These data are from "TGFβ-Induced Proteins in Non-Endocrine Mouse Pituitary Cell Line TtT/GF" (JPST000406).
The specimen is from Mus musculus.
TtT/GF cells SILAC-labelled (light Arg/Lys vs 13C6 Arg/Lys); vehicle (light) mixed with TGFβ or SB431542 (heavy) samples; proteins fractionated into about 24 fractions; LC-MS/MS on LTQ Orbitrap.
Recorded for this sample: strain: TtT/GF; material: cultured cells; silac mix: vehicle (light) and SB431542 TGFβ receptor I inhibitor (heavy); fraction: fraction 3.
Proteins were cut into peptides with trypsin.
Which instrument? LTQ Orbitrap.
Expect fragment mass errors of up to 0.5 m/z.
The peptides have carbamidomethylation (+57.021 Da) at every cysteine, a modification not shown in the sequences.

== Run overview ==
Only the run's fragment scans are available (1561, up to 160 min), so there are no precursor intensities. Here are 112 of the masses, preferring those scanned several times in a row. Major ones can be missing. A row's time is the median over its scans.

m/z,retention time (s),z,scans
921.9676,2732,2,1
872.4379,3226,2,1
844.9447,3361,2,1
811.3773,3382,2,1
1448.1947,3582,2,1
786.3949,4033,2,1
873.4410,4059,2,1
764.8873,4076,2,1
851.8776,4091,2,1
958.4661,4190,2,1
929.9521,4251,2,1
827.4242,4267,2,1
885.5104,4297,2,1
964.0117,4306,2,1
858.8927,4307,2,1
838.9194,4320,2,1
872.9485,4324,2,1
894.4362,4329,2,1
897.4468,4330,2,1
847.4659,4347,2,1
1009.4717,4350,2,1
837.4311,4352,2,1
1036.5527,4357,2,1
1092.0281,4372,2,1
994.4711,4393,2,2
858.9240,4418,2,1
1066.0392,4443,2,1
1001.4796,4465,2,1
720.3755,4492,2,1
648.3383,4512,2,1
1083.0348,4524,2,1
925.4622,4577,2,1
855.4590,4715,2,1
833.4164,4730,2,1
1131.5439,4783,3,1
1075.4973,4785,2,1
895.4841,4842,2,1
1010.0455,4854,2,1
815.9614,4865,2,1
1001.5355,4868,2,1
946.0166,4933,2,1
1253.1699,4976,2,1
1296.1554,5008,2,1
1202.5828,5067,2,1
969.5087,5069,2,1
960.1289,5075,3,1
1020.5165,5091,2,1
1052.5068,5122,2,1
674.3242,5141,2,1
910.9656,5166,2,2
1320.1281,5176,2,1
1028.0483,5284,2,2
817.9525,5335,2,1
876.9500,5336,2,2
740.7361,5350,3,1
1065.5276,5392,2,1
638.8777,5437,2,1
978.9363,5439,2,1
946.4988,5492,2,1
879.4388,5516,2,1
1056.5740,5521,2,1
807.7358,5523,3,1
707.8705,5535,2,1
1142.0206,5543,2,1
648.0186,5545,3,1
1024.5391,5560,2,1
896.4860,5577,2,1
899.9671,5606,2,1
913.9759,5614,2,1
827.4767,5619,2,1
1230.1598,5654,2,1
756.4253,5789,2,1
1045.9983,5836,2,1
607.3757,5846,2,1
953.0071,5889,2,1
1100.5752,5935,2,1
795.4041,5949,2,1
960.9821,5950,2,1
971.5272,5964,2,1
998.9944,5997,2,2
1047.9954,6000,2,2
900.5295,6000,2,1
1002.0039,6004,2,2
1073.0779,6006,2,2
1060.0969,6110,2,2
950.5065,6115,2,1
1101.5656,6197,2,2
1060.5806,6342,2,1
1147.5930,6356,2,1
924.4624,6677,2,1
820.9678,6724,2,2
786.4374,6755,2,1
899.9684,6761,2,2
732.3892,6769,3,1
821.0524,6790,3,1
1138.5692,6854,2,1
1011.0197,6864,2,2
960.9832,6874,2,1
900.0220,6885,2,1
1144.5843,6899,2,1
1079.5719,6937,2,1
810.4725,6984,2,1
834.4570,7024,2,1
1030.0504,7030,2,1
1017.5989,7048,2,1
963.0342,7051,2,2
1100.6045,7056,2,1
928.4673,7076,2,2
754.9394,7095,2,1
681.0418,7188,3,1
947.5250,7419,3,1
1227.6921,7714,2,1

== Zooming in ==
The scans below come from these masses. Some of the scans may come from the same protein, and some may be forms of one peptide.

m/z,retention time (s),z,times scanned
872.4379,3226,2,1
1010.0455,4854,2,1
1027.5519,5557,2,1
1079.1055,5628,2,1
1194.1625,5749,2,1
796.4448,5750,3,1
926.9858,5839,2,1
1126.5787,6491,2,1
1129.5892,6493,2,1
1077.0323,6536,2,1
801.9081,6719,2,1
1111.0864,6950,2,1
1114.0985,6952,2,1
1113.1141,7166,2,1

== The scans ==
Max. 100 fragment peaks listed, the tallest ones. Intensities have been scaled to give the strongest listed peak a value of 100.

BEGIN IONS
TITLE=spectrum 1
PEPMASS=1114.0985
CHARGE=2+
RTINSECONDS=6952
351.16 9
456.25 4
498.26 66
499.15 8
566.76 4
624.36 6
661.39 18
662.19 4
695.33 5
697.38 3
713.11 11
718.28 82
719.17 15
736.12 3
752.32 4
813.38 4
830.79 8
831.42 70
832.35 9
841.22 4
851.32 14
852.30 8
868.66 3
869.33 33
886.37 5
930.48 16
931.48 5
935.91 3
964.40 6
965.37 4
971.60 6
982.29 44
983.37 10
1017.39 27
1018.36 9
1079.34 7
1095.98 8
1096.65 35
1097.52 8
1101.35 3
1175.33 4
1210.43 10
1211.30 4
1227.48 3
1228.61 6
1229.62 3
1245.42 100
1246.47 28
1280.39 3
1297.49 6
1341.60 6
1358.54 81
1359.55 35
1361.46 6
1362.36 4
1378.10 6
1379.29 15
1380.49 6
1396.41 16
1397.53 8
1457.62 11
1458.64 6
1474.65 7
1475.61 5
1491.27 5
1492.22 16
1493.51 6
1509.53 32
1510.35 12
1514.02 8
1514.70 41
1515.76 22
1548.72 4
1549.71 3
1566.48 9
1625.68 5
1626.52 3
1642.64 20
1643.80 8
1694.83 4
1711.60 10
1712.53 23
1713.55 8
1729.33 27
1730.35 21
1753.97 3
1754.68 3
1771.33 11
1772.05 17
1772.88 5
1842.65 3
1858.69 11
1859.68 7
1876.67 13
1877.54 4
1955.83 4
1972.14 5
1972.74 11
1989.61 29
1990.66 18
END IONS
Peptide matches:
#1 LGDAVEQGVINNSVLGYFIGR[+6.0201] [very high]
From: Glycine--tRNA ligase (Gars1, Q9CZD3)
Annotated peaks: [(351.16, "y3"), (456.25, "b5"), (498.26, "y4"), (499.15, "y4 13C"), (661.39, "y5"), (695.33, "b7-H2O"), (713.11, "b7"), (718.28, "y6"), (719.17, "y6 13C"), (752.32, "b8-H2O"), (831.42, "y7"), (832.35, "y7 13C"), (841.22, "a9"), (851.32, "b9-H2O"), (869.33, "b9"), (886.37, "y16++"), (930.48, "y8"), (931.48, "y8 13C"), (935.91, "y17++"), (964.40, "b10-H2O"), (971.60, "y18++"), (982.29, "b10"), (983.37, "b10 13C"), (1017.39, "y9"), (1018.36, "y9 13C"), (1079.34, "b11-NH3"), (1096.65, "b11"), (1097.52, "b11 13C"), (1210.43, "b12"), (1211.30, "b12 13C"), (1227.48, "y11-H2O"), (1228.61, "y11-NH3"), (1229.62, "y11-NH3 13C"), (1245.42, "y11"), (1246.47, "y11 13C"), (1280.39, "b13-NH3"), (1297.49, "b13"), (1341.60, "y12-NH3"), (1358.54, "y12"), (1359.55, "y12 13C"), (1396.41, "b14"), (1397.53, "b14 13C"), (1457.62, "y13"), (1458.64, "y13 13C"), (1509.53, "b15"), (1510.35, "b15 13C"), (1514.70, "y14"), (1515.76, "y14 13C"), (1548.72, "b16-H2O"), (1566.48, "b16"), (1625.68, "y15-NH3"), (1626.52, "y15-NH3 13C"), (1642.64, "y15"), (1643.80, "y15 13C"), (1711.60, "b17-H2O"), (1772.05, "y16"), (1772.88, "y16 13C"), (1858.69, "b18-H2O"), (1876.67, "b18"), (1877.54, "b18 13C"), (1972.74, "b19-NH3")]

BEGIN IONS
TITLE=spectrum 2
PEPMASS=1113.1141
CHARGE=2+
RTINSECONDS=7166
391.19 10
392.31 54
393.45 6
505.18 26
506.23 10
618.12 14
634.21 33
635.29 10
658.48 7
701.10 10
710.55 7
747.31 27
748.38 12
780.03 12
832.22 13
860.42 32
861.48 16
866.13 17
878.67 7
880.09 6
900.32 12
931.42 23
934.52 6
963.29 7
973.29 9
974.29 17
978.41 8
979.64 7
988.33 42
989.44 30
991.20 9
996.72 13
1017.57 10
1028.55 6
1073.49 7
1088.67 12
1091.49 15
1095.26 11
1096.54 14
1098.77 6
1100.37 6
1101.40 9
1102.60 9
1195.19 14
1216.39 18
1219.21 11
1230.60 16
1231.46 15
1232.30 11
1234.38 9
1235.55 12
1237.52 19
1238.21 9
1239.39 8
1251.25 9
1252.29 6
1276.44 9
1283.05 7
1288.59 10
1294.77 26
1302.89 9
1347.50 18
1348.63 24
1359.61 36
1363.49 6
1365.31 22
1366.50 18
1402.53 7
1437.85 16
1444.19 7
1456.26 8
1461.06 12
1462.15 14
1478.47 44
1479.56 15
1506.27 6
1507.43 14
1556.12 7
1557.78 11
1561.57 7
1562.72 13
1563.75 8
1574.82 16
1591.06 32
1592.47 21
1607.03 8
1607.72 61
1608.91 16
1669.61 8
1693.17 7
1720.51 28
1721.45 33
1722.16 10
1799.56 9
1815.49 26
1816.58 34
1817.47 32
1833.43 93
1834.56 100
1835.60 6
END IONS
Peptide matches:
#1 LYNNITFEELGALLEIPAAK[+6.0201] [very high]
From: COP9 signalosome complex subunit 4 (Cops4, O88544)
Annotated peaks: [(391.19, "b3"), (392.31, "y4"), (393.45, "y4 13C"), (505.18, "y5 or b4"), (618.12, "b5"), (634.21, "y6"), (635.29, "y6 13C"), (701.10, "b6-H2O"), (747.31, "y7"), (748.38, "y7 13C"), (860.42, "y8"), (861.48, "y8 13C"), (866.13, "b7"), (931.42, "y9"), (978.41, "b8-NH3"), (988.33, "y10"), (989.44, "y10 13C"), (1101.40, "y11"), (1230.60, "y12"), (1231.46, "y12 13C"), (1237.52, "b10"), (1276.44, "b11-H2O"), (1347.50, "b12-H2O"), (1348.63, "b12-NH3"), (1359.61, "y13"), (1365.31, "b12"), (1366.50, "b12 13C"), (1478.47, "b13"), (1479.56, "b13 13C"), (1607.72, "y15"), (1608.91, "y15 13C")]

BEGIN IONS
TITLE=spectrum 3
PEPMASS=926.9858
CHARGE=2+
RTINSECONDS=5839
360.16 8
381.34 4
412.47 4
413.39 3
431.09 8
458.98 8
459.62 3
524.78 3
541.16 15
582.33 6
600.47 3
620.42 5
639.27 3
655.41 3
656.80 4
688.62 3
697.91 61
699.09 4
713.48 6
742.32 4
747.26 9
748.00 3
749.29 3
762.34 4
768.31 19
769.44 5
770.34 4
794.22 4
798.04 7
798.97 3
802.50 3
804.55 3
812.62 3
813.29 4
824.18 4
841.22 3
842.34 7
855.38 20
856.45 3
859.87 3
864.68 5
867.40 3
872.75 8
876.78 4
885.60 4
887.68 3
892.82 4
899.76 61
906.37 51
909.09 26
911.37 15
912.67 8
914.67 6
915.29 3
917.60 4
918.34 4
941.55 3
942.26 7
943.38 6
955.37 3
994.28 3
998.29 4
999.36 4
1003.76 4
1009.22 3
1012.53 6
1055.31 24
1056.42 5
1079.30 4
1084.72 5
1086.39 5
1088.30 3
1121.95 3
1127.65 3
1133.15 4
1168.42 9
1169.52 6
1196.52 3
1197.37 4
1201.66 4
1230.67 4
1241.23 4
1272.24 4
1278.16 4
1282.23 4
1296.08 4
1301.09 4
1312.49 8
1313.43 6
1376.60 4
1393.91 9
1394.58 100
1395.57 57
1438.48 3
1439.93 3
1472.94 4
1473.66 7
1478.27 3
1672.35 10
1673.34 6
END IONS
Peptide matches:
#1 IDMVPELLSSNLCSLR[+6.0201] [very high]
From: Exosome complex exonuclease RRP44 (Dis3, Q9CSH3)
Annotated peaks: [(360.16, "b3"), (431.09, "a4"), (458.98, "b4"), (541.16, "y4"), (697.91, "y12++"), (747.26, "y13++"), (768.31, "y6"), (769.44, "y6 13C"), (855.38, "y7"), (856.45, "y7 13C"), (911.37, "b8"), (942.26, "y8"), (998.29, "b9"), (1055.31, "y9"), (1056.42, "y9 13C"), (1168.42, "y10"), (1169.52, "y10 13C"), (1312.49, "b12"), (1313.43, "b12 13C"), (1376.60, "y12-H2O"), (1394.58, "y12"), (1395.57, "y12 13C"), (1672.35, "b15"), (1673.34, "b15 13C")]

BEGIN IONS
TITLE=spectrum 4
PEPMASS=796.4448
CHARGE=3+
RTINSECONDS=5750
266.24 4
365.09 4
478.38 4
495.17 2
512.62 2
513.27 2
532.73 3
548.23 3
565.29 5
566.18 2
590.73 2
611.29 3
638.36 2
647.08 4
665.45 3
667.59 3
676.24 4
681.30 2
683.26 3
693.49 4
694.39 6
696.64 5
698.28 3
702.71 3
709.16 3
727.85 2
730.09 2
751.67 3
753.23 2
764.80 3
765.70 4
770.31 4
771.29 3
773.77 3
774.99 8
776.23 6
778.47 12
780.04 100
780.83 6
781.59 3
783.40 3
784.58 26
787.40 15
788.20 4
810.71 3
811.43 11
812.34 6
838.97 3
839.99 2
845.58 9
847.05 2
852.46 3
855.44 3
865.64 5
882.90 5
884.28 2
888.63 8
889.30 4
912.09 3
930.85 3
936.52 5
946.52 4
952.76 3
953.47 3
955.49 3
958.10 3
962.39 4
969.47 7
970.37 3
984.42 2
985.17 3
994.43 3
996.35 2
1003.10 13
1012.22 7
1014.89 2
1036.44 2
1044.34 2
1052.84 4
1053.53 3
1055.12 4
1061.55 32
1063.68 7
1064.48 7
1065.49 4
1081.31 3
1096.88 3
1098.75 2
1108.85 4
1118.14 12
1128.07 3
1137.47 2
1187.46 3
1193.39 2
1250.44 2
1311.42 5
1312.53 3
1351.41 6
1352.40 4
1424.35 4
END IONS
Peptide matches:
#1 LLQQQSLPQTGEQELESLVLK[+6.0201] [very high]
From: Phosphatidylinositol 3,4,5-trisphosphate 5-phosphatase 2 (Inppl1, Q6P549)
Annotated peaks: [(266.24, "y2"), (478.38, "y4"), (565.29, "y5"), (566.18, "y5 13C"), (611.29, "b5"), (694.39, "y6"), (698.28, "b6"), (780.04, "y14-H2O++"), (811.43, "b7"), (812.34, "b7 13C"), (845.58, "y15++"), (936.52, "y8"), (1003.10, "b18-H2O++"), (1036.44, "b9"), (1061.55, "b19++"), (1064.48, "y9"), (1065.49, "y9 13C"), (1118.14, "b20++")]

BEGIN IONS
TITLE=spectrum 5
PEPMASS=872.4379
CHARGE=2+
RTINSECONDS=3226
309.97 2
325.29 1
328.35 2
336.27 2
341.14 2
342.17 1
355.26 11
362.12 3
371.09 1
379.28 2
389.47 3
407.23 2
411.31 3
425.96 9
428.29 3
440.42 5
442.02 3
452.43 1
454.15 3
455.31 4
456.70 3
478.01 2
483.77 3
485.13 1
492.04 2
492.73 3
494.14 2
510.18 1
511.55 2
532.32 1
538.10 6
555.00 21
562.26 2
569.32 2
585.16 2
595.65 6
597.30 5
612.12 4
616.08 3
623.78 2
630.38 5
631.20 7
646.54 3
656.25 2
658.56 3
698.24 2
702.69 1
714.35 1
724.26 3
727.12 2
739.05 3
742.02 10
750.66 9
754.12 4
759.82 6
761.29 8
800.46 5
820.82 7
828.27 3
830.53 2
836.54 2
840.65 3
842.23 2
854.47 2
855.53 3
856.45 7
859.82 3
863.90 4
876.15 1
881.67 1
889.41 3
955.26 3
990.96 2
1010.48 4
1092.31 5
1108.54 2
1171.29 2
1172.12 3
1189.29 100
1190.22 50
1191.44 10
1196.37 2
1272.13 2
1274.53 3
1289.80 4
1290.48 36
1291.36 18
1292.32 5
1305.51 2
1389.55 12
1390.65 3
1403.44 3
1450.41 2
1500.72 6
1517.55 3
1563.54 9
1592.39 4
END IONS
Peptide matches:
#1 LLQVTPTDSGEYVCR[+6.0201] [very high]
From: Basement membrane-specific heparan sulfate proteoglycan core protein (Hspg2, E9PZ16)
Annotated peaks: [(341.14, "y2"), (355.26, "b3"), (425.96, "a4"), (454.15, "b4"), (538.10, "b5-NH3"), (555.00, "b5"), (750.66, "y13-H2O++ or y13-NH3++"), (955.26, "b9"), (1092.31, "y9"), (1171.29, "y10-H2O"), (1189.29, "y10"), (1190.22, "y10 13C"), (1290.48, "y11"), (1291.36, "y11 13C"), (1389.55, "y12"), (1390.65, "y12 13C"), (1403.44, "b13"), (1517.55, "y13"), (1563.54, "b14")]

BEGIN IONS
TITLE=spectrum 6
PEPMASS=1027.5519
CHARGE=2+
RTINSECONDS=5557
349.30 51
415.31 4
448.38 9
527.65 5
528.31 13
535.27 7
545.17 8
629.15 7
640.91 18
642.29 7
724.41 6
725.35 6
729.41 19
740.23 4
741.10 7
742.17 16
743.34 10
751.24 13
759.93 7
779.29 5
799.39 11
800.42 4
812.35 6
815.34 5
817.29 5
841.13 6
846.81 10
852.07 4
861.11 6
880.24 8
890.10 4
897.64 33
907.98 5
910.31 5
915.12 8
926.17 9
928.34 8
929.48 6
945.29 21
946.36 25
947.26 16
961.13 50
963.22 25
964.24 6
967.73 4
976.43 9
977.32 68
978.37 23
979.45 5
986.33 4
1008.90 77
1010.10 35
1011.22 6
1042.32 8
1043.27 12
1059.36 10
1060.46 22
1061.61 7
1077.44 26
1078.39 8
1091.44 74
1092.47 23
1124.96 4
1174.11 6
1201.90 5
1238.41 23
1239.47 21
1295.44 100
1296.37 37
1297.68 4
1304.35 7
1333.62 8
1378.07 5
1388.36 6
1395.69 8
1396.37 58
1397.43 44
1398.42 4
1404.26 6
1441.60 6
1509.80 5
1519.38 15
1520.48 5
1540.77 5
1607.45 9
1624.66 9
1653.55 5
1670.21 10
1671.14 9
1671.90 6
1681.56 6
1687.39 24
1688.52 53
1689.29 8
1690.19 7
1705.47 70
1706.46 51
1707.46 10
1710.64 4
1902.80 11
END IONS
Peptide matches:
#1 FLLGNLTGFNPETDSVPVK[+6.0201] [very high]
From: Isoleucine--tRNA ligase, mitochondrial (Iars2, Q8BIJ6)
Annotated peaks: [(349.30, "y3"), (448.38, "y4"), (535.27, "y5"), (545.17, "b5"), (741.10, "b7-H2O"), (742.17, "b7-NH3"), (751.24, "y7"), (799.39, "b8-NH3"), (800.42, "b8-NH3 13C"), (812.35, "y15++"), (880.24, "y8"), (897.64, "y17++"), (945.29, "b9-H2O"), (946.36, "b9-NH3"), (947.26, "b9-NH3 13C"), (963.22, "b9"), (964.24, "b9 13C"), (977.32, "y9"), (978.37, "y9 13C"), (1059.36, "b10-H2O"), (1060.46, "b10-NH3"), (1061.61, "b10-NH3 13C"), (1077.44, "b10"), (1078.39, "b10 13C"), (1091.44, "y10"), (1092.47, "y10 13C"), (1238.41, "y11"), (1239.47, "y11 13C"), (1295.44, "y12"), (1296.37, "y12 13C"), (1396.37, "y13"), (1397.43, "y13 13C"), (1519.38, "b14"), (1520.48, "b14 13C"), (1688.52, "b16-NH3"), (1705.47, "b16"), (1706.46, "b16 13C")]

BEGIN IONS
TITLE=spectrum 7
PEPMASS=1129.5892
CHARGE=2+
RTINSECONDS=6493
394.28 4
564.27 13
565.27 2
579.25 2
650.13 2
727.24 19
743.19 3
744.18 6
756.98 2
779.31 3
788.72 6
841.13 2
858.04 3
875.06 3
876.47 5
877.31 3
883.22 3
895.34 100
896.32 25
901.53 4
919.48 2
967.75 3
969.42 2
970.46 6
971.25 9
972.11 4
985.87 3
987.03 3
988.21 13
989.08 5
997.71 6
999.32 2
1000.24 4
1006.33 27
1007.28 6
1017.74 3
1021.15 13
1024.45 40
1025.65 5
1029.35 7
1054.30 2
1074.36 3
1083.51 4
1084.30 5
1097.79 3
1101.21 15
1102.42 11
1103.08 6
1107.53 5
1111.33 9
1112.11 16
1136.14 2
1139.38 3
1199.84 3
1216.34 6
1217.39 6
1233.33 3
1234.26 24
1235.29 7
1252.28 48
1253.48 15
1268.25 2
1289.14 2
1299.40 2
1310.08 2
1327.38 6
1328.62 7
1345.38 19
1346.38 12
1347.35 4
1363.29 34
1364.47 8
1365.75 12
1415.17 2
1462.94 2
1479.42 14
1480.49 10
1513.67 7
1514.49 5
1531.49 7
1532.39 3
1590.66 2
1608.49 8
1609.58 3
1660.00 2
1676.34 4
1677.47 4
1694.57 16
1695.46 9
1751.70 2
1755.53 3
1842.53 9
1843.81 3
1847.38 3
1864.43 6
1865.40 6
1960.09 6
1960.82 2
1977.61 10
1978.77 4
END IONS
Peptide matches:
#1 SLSQSFENLLDEPAYGLIQK[+6.0201] [very high]
From: TBC1 domain family member 15 (Tbc1d15, Q9CXF4)
Annotated peaks: [(564.27, "y5"), (565.27, "y5 13C"), (650.13, "b6"), (727.24, "y6"), (779.31, "b7"), (875.06, "b8-H2O"), (895.34, "y8"), (896.32, "y8 13C"), (985.87, "y17++"), (988.21, "b9-H2O"), (989.08, "b9-H2O 13C"), (1006.33, "b9"), (1024.45, "y9"), (1025.65, "y9 13C"), (1029.35, "y18++"), (1101.21, "b10-H2O"), (1139.38, "y10"), (1216.34, "b11-H2O"), (1234.26, "b11"), (1235.29, "b11 13C"), (1252.28, "y11"), (1253.48, "y11 13C"), (1345.38, "b12-H2O"), (1363.29, "b12"), (1364.47, "b12 13C"), (1365.75, "y12"), (1479.42, "y13"), (1480.49, "y13 13C"), (1531.49, "b14"), (1532.39, "b14 13C"), (1590.66, "y14-H2O"), (1694.57, "b15"), (1695.46, "b15 13C"), (1751.70, "b16"), (1842.53, "y16"), (1960.82, "b18-NH3"), (1977.61, "b18"), (1978.77, "b18 13C")]

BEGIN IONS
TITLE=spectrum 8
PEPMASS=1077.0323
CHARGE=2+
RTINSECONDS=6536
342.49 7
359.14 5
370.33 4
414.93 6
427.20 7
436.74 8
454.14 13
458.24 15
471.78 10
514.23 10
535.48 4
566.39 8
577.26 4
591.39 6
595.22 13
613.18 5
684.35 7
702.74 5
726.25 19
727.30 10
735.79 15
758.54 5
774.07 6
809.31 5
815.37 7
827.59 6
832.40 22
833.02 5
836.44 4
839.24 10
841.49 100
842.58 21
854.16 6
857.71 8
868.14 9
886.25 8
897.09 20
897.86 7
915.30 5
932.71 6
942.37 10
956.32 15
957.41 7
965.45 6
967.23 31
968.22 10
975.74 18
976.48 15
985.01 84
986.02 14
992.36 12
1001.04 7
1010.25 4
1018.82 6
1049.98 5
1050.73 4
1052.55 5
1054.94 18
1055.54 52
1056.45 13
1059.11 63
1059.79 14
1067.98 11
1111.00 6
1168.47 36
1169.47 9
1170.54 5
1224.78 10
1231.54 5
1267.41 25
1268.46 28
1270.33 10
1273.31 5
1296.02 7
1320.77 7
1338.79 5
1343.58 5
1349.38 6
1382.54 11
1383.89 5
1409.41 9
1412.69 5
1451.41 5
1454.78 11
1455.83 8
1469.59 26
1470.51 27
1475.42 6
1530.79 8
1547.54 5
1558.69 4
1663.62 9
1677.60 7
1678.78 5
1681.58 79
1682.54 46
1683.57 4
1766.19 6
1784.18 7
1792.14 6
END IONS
Peptide matches:
#1 AIGTEPDSDVLSEIMHSFAK[+6.0201] [very high]
From: Importin-5 (Ipo5, Q8BKC5)
Annotated peaks: [(454.14, "b5-H2O"), (458.24, "y4"), (577.26, "y5-H2O"), (595.22, "y5"), (684.35, "b7"), (726.25, "y6"), (727.30, "y6 13C"), (832.40, "y15-H2O++"), (839.24, "y7"), (841.49, "y15++"), (868.14, "b9-H2O"), (886.25, "b9"), (956.32, "y17++ or b18-H2O++"), (967.23, "b10-H2O"), (985.01, "y18++"), (1055.54, "y9"), (1056.45, "y9 13C"), (1067.98, "precursor-H2O++"), (1168.47, "y10"), (1169.47, "y10 13C"), (1267.41, "y11"), (1382.54, "y12"), (1409.41, "b14-H2O"), (1469.59, "y13"), (1470.51, "y13 13C"), (1558.69, "b15"), (1663.62, "y15-H2O"), (1677.60, "b16-H2O"), (1678.78, "b16-H2O 13C"), (1681.58, "y15"), (1682.54, "y15 13C")]

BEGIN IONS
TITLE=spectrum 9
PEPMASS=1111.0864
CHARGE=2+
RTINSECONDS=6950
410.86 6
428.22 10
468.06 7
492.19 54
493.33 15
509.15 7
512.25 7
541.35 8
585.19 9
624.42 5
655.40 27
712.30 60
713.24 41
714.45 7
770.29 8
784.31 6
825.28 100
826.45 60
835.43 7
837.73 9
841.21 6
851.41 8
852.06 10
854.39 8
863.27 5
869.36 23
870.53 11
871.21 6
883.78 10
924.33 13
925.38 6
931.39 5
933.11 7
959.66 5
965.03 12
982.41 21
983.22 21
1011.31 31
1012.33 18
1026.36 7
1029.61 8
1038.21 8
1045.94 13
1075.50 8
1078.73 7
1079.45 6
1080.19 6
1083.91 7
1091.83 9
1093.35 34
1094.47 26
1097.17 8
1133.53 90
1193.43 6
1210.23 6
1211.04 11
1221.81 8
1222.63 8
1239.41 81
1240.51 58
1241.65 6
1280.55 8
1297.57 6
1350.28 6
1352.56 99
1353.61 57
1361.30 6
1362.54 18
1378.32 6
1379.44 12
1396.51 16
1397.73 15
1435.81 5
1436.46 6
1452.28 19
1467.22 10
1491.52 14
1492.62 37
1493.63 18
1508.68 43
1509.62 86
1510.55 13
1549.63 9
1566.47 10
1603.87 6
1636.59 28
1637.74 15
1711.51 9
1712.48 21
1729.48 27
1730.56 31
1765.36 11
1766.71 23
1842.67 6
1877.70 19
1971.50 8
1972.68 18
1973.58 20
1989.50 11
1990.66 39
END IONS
Against scan 1, the neutral mass is about 6.02 Da lighter. Recurring here: that scan's b9, b10, b13, b14, b15 and b16. Shifted by that mass: scan 1's y4 to 492.19, y5 to 655.40, y6 to 712.30, y7 to 825.28, y8 to 924.33.
Peptide matches:
#1 LGDAVEQGVINNSVLGYFIGR [very high]
From: Glycine--tRNA ligase (Gars1, Q9CZD3)
Annotated peaks: [(428.22, "a5"), (492.19, "y4"), (493.33, "y4 13C"), (585.19, "b6"), (655.40, "y5"), (712.30, "y6"), (770.29, "b8"), (825.28, "y7"), (826.45, "y7 13C"), (841.21, "a9"), (851.41, "b9-H2O"), (869.36, "b9"), (870.53, "b9 13C"), (883.78, "y16++"), (924.33, "y8"), (925.38, "y8 13C"), (933.11, "y17++"), (982.41, "b10"), (1011.31, "y9"), (1012.33, "y9 13C"), (1079.45, "b11-NH3"), (1193.43, "b12-NH3"), (1239.41, "y11"), (1240.51, "y11 13C"), (1280.55, "b13-NH3"), (1297.57, "b13"), (1352.56, "y12"), (1353.61, "y12 13C"), (1379.44, "b14-NH3"), (1396.51, "b14"), (1491.52, "b15-H2O or y14-NH3"), (1492.62, "b15-NH3"), (1493.63, "b15-NH3 13C"), (1508.68, "y14"), (1509.62, "b15"), (1510.55, "b15 13C"), (1549.63, "b16-NH3"), (1566.47, "b16"), (1636.59, "y15"), (1637.74, "y15 13C")]

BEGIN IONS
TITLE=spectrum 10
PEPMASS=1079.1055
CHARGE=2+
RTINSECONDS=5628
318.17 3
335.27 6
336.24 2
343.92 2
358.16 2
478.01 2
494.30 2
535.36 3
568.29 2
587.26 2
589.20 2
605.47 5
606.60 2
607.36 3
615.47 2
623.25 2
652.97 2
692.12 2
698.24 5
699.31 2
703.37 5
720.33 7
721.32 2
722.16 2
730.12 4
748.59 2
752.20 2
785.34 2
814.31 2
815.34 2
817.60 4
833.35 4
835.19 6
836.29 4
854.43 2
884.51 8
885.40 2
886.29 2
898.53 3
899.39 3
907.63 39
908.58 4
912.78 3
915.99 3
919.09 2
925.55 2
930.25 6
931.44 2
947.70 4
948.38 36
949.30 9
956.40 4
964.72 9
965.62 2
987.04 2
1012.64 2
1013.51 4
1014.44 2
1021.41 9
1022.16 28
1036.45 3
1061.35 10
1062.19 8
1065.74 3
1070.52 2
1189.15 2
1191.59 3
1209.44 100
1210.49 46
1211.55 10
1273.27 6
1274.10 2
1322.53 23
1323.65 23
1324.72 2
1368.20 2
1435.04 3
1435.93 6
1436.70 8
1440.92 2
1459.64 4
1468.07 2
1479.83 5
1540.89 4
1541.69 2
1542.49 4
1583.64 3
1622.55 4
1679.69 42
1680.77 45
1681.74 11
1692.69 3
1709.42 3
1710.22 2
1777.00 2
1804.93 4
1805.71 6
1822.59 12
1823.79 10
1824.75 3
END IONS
Peptide matches:
#1 DLDK[+6.0201]PFLLPVESVYSIPGR[+6.0201] [very high]
From: Elongation factor Tu, mitochondrial (Tufm, Q8BFR5)
Annotated peaks: [(698.24, "y6"), (699.31, "y6 13C"), (835.19, "b7"), (907.63, "y16++"), (930.25, "b8-H2O"), (948.38, "b8"), (949.30, "b8 13C"), (964.72, "y17++"), (1021.41, "y18++"), (1191.59, "y11-H2O"), (1209.44, "y11"), (1210.49, "y11 13C"), (1322.53, "y12"), (1323.65, "y12 13C"), (1459.64, "b13"), (1622.55, "b14"), (1679.69, "y15"), (1680.77, "y15 13C"), (1692.69, "b15-NH3"), (1804.93, "b16-H2O"), (1805.71, "b16-NH3"), (1822.59, "b16")]

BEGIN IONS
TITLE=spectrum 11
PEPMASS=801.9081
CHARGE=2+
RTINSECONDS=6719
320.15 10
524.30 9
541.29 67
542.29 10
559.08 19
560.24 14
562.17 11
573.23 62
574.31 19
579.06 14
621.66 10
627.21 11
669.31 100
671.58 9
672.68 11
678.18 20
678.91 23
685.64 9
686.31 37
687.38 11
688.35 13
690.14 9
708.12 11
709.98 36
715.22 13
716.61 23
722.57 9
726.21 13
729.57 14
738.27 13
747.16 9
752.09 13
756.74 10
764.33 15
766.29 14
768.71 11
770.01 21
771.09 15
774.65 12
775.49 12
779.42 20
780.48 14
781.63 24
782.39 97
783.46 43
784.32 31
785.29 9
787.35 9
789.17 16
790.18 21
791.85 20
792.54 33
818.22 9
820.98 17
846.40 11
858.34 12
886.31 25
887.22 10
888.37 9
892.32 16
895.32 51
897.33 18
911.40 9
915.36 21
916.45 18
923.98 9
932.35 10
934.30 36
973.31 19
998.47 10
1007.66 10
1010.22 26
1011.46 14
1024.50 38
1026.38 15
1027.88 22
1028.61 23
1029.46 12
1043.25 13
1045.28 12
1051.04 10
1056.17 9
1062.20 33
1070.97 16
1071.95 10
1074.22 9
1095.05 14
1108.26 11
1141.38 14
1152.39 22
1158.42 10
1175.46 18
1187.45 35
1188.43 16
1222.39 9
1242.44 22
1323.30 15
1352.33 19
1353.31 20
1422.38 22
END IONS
Peptide matches:
#1 FGDMQEIIQNFVR[+6.0201] [very high]
From: Protein NDRG2 (Ndrg2, Q9QYG0)
Annotated peaks: [(320.15, "b3"), (541.29, "y4"), (542.29, "y4 13C"), (562.17, "b5-NH3"), (579.06, "b5"), (669.31, "y5"), (690.14, "b6-H2O"), (708.12, "b6"), (782.39, "y6"), (783.46, "y6 13C"), (792.54, "precursor-H2O++"), (895.32, "y7"), (934.30, "b8"), (1024.50, "y8"), (1045.28, "b9-NH3"), (1062.20, "b9"), (1152.39, "y9"), (1158.42, "b10-H2O")]

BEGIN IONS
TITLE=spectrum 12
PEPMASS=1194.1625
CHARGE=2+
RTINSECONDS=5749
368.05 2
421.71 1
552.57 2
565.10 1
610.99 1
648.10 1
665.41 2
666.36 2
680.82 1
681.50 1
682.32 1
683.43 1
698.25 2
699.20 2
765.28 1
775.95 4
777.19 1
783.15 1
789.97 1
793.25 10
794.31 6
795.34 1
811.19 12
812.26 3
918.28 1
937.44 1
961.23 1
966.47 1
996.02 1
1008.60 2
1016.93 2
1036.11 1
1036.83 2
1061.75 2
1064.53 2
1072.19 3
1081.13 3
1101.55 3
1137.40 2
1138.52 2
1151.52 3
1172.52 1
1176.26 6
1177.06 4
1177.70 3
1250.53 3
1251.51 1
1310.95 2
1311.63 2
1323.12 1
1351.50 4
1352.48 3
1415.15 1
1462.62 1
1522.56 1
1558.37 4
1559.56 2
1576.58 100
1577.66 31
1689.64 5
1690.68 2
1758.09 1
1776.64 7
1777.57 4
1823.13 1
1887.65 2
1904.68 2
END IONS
Peptide matches:
#1 LLQQQSLPQTGEQELESLVLK[+6.0201] [very high]
From: Phosphatidylinositol 3,4,5-trisphosphate 5-phosphatase 2 (Inppl1, Q6P549)
Annotated peaks: [(793.25, "b7-H2O"), (811.19, "b7"), (812.26, "b7 13C"), (1081.13, "y19++"), (1137.40, "b10"), (1138.52, "b10 13C"), (1250.53, "y11"), (1251.51, "y11 13C"), (1351.50, "y12"), (1352.48, "y12 13C"), (1576.58, "y14"), (1577.66, "y14 13C"), (1689.64, "y15"), (1690.68, "y15 13C"), (1776.64, "y16"), (1777.57, "y16 13C"), (1887.65, "y17-NH3")]

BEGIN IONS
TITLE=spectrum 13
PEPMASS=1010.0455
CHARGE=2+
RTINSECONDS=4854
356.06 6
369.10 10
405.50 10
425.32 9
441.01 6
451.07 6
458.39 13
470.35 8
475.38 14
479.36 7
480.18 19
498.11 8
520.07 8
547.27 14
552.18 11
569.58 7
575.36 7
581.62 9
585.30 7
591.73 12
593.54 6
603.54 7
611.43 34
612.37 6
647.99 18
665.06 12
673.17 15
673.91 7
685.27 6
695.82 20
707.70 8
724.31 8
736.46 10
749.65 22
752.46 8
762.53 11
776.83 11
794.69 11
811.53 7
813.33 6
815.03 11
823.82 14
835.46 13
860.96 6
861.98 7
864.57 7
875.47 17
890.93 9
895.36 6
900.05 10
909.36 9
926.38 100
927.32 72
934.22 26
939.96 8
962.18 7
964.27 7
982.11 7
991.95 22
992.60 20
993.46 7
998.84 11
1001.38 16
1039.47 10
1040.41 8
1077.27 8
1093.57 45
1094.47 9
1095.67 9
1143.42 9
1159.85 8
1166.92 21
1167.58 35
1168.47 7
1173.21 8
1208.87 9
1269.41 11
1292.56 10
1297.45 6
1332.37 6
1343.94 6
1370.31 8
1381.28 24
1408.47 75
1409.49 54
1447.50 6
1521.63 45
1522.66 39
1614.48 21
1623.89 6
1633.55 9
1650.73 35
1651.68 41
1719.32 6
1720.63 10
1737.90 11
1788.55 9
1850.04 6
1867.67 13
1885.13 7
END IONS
Peptide matches:
#1 R[+6.0201]LEAAYTDLQQILESEK[+6.0201] [very high]
From: Tubulin-specific chaperone A (Tbca, P48428)
Annotated peaks: [(369.10, "y3"), (458.39, "b4-H2O"), (480.18, "y4-H2O"), (498.11, "y4"), (547.27, "b5"), (611.43, "y5"), (612.37, "y5 13C"), (724.31, "y6"), (811.53, "b7"), (835.46, "y7-NH3"), (909.36, "b8-NH3"), (926.38, "b8"), (927.32, "b8 13C"), (1039.47, "b9"), (1093.57, "y9"), (1094.47, "y9 13C"), (1167.58, "b10"), (1168.47, "b10 13C"), (1292.56, "y11-NH3"), (1408.47, "b12"), (1409.49, "b12 13C"), (1521.63, "b13"), (1522.66, "b13 13C"), (1650.73, "b14"), (1651.68, "b14 13C"), (1737.90, "b15"), (1850.04, "b16-NH3")]

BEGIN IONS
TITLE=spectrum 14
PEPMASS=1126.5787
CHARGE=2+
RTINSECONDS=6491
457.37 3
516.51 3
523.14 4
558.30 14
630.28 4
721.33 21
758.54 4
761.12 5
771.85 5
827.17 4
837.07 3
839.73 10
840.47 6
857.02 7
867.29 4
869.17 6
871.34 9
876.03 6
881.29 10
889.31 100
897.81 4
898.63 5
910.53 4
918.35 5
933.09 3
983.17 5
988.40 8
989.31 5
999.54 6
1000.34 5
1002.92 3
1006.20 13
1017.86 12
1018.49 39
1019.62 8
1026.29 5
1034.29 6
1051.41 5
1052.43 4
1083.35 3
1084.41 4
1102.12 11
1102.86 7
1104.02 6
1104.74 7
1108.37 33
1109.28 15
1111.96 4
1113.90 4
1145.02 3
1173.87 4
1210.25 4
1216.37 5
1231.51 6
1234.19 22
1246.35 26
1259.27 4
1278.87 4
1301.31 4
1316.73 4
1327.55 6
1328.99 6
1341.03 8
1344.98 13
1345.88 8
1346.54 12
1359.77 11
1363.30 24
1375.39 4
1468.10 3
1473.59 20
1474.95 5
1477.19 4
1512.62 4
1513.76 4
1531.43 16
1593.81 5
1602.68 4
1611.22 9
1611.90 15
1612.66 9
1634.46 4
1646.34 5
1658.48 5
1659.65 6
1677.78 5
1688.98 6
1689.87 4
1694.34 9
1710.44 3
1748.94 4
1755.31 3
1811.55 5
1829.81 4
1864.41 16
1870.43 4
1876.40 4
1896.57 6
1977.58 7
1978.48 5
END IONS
Against scan 7, the neutral mass is about 6.02 Da lighter. Shared peaks include scan 7's b9, b11, b12, b14, b15 and b18. Moved by the same mass: scan 7's y6 to 721.33, y8 to 889.31, y9 to 1018.49, y11 to 1246.35, y12 to 1359.77.
Peptide matches:
#1 SLSQSFENLLDEPAYGLIQK [very high]
From: TBC1 domain family member 15 (Tbc1d15, Q9CXF4)
Annotated peaks: [(558.30, "y5 or y10-H2O++"), (721.33, "y6"), (761.12, "b7-H2O"), (871.34, "y8-H2O"), (876.03, "b8-NH3"), (889.31, "y8"), (1006.20, "b9"), (1018.49, "y9"), (1019.62, "y9 13C"), (1026.29, "y18++"), (1102.12, "b10-NH3"), (1216.37, "b11-H2O"), (1234.19, "b11"), (1246.35, "y11"), (1346.54, "b12-NH3"), (1359.77, "y12"), (1363.30, "b12"), (1473.59, "y13"), (1531.43, "b14"), (1602.68, "y14"), (1694.34, "b15"), (1864.41, "b17"), (1977.58, "b18"), (1978.48, "b18 13C")]

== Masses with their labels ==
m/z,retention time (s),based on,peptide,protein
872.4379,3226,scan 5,LLQVTPTDSGEYVCR[+6.0201],Hspg2
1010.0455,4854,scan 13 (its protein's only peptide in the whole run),R[+6.0201]LEAAYTDLQQILESEK[+6.0201],Tbca (rests on one peptide)
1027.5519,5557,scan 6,FLLGNLTGFNPETDSVPVK[+6.0201],Iars2
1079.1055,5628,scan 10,DLDK[+6.0201]PFLLPVESVYSIPGR[+6.0201],Tufm
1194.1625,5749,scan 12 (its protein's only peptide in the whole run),LLQQQSLPQTGEQELESLVLK[+6.0201],Inppl1 (rests on one peptide)
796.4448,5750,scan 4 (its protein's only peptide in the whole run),LLQQQSLPQTGEQELESLVLK[+6.0201],Inppl1 (rests on one peptide)
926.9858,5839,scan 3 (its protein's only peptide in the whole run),IDMVPELLSSNLCSLR[+6.0201],Dis3 (rests on one peptide)
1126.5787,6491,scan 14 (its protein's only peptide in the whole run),SLSQSFENLLDEPAYGLIQK,Tbc1d15 (rests on one peptide)
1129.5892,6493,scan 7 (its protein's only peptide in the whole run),SLSQSFENLLDEPAYGLIQK[+6.0201],Tbc1d15 (rests on one peptide)
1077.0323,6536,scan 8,AIGTEPDSDVLSEIMHSFAK[+6.0201],Ipo5
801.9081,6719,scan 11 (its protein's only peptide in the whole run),FGDMQEIIQNFVR[+6.0201],Ndrg2 (rests on one peptide)
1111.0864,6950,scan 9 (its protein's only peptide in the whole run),LGDAVEQGVINNSVLGYFIGR,Gars1 (rests on one peptide)
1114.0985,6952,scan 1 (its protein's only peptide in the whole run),LGDAVEQGVINNSVLGYFIGR[+6.0201],Gars1 (rests on one peptide)
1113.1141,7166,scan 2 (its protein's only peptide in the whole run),LYNNITFEELGALLEIPAAK[+6.0201],Cops4 (rests on one peptide)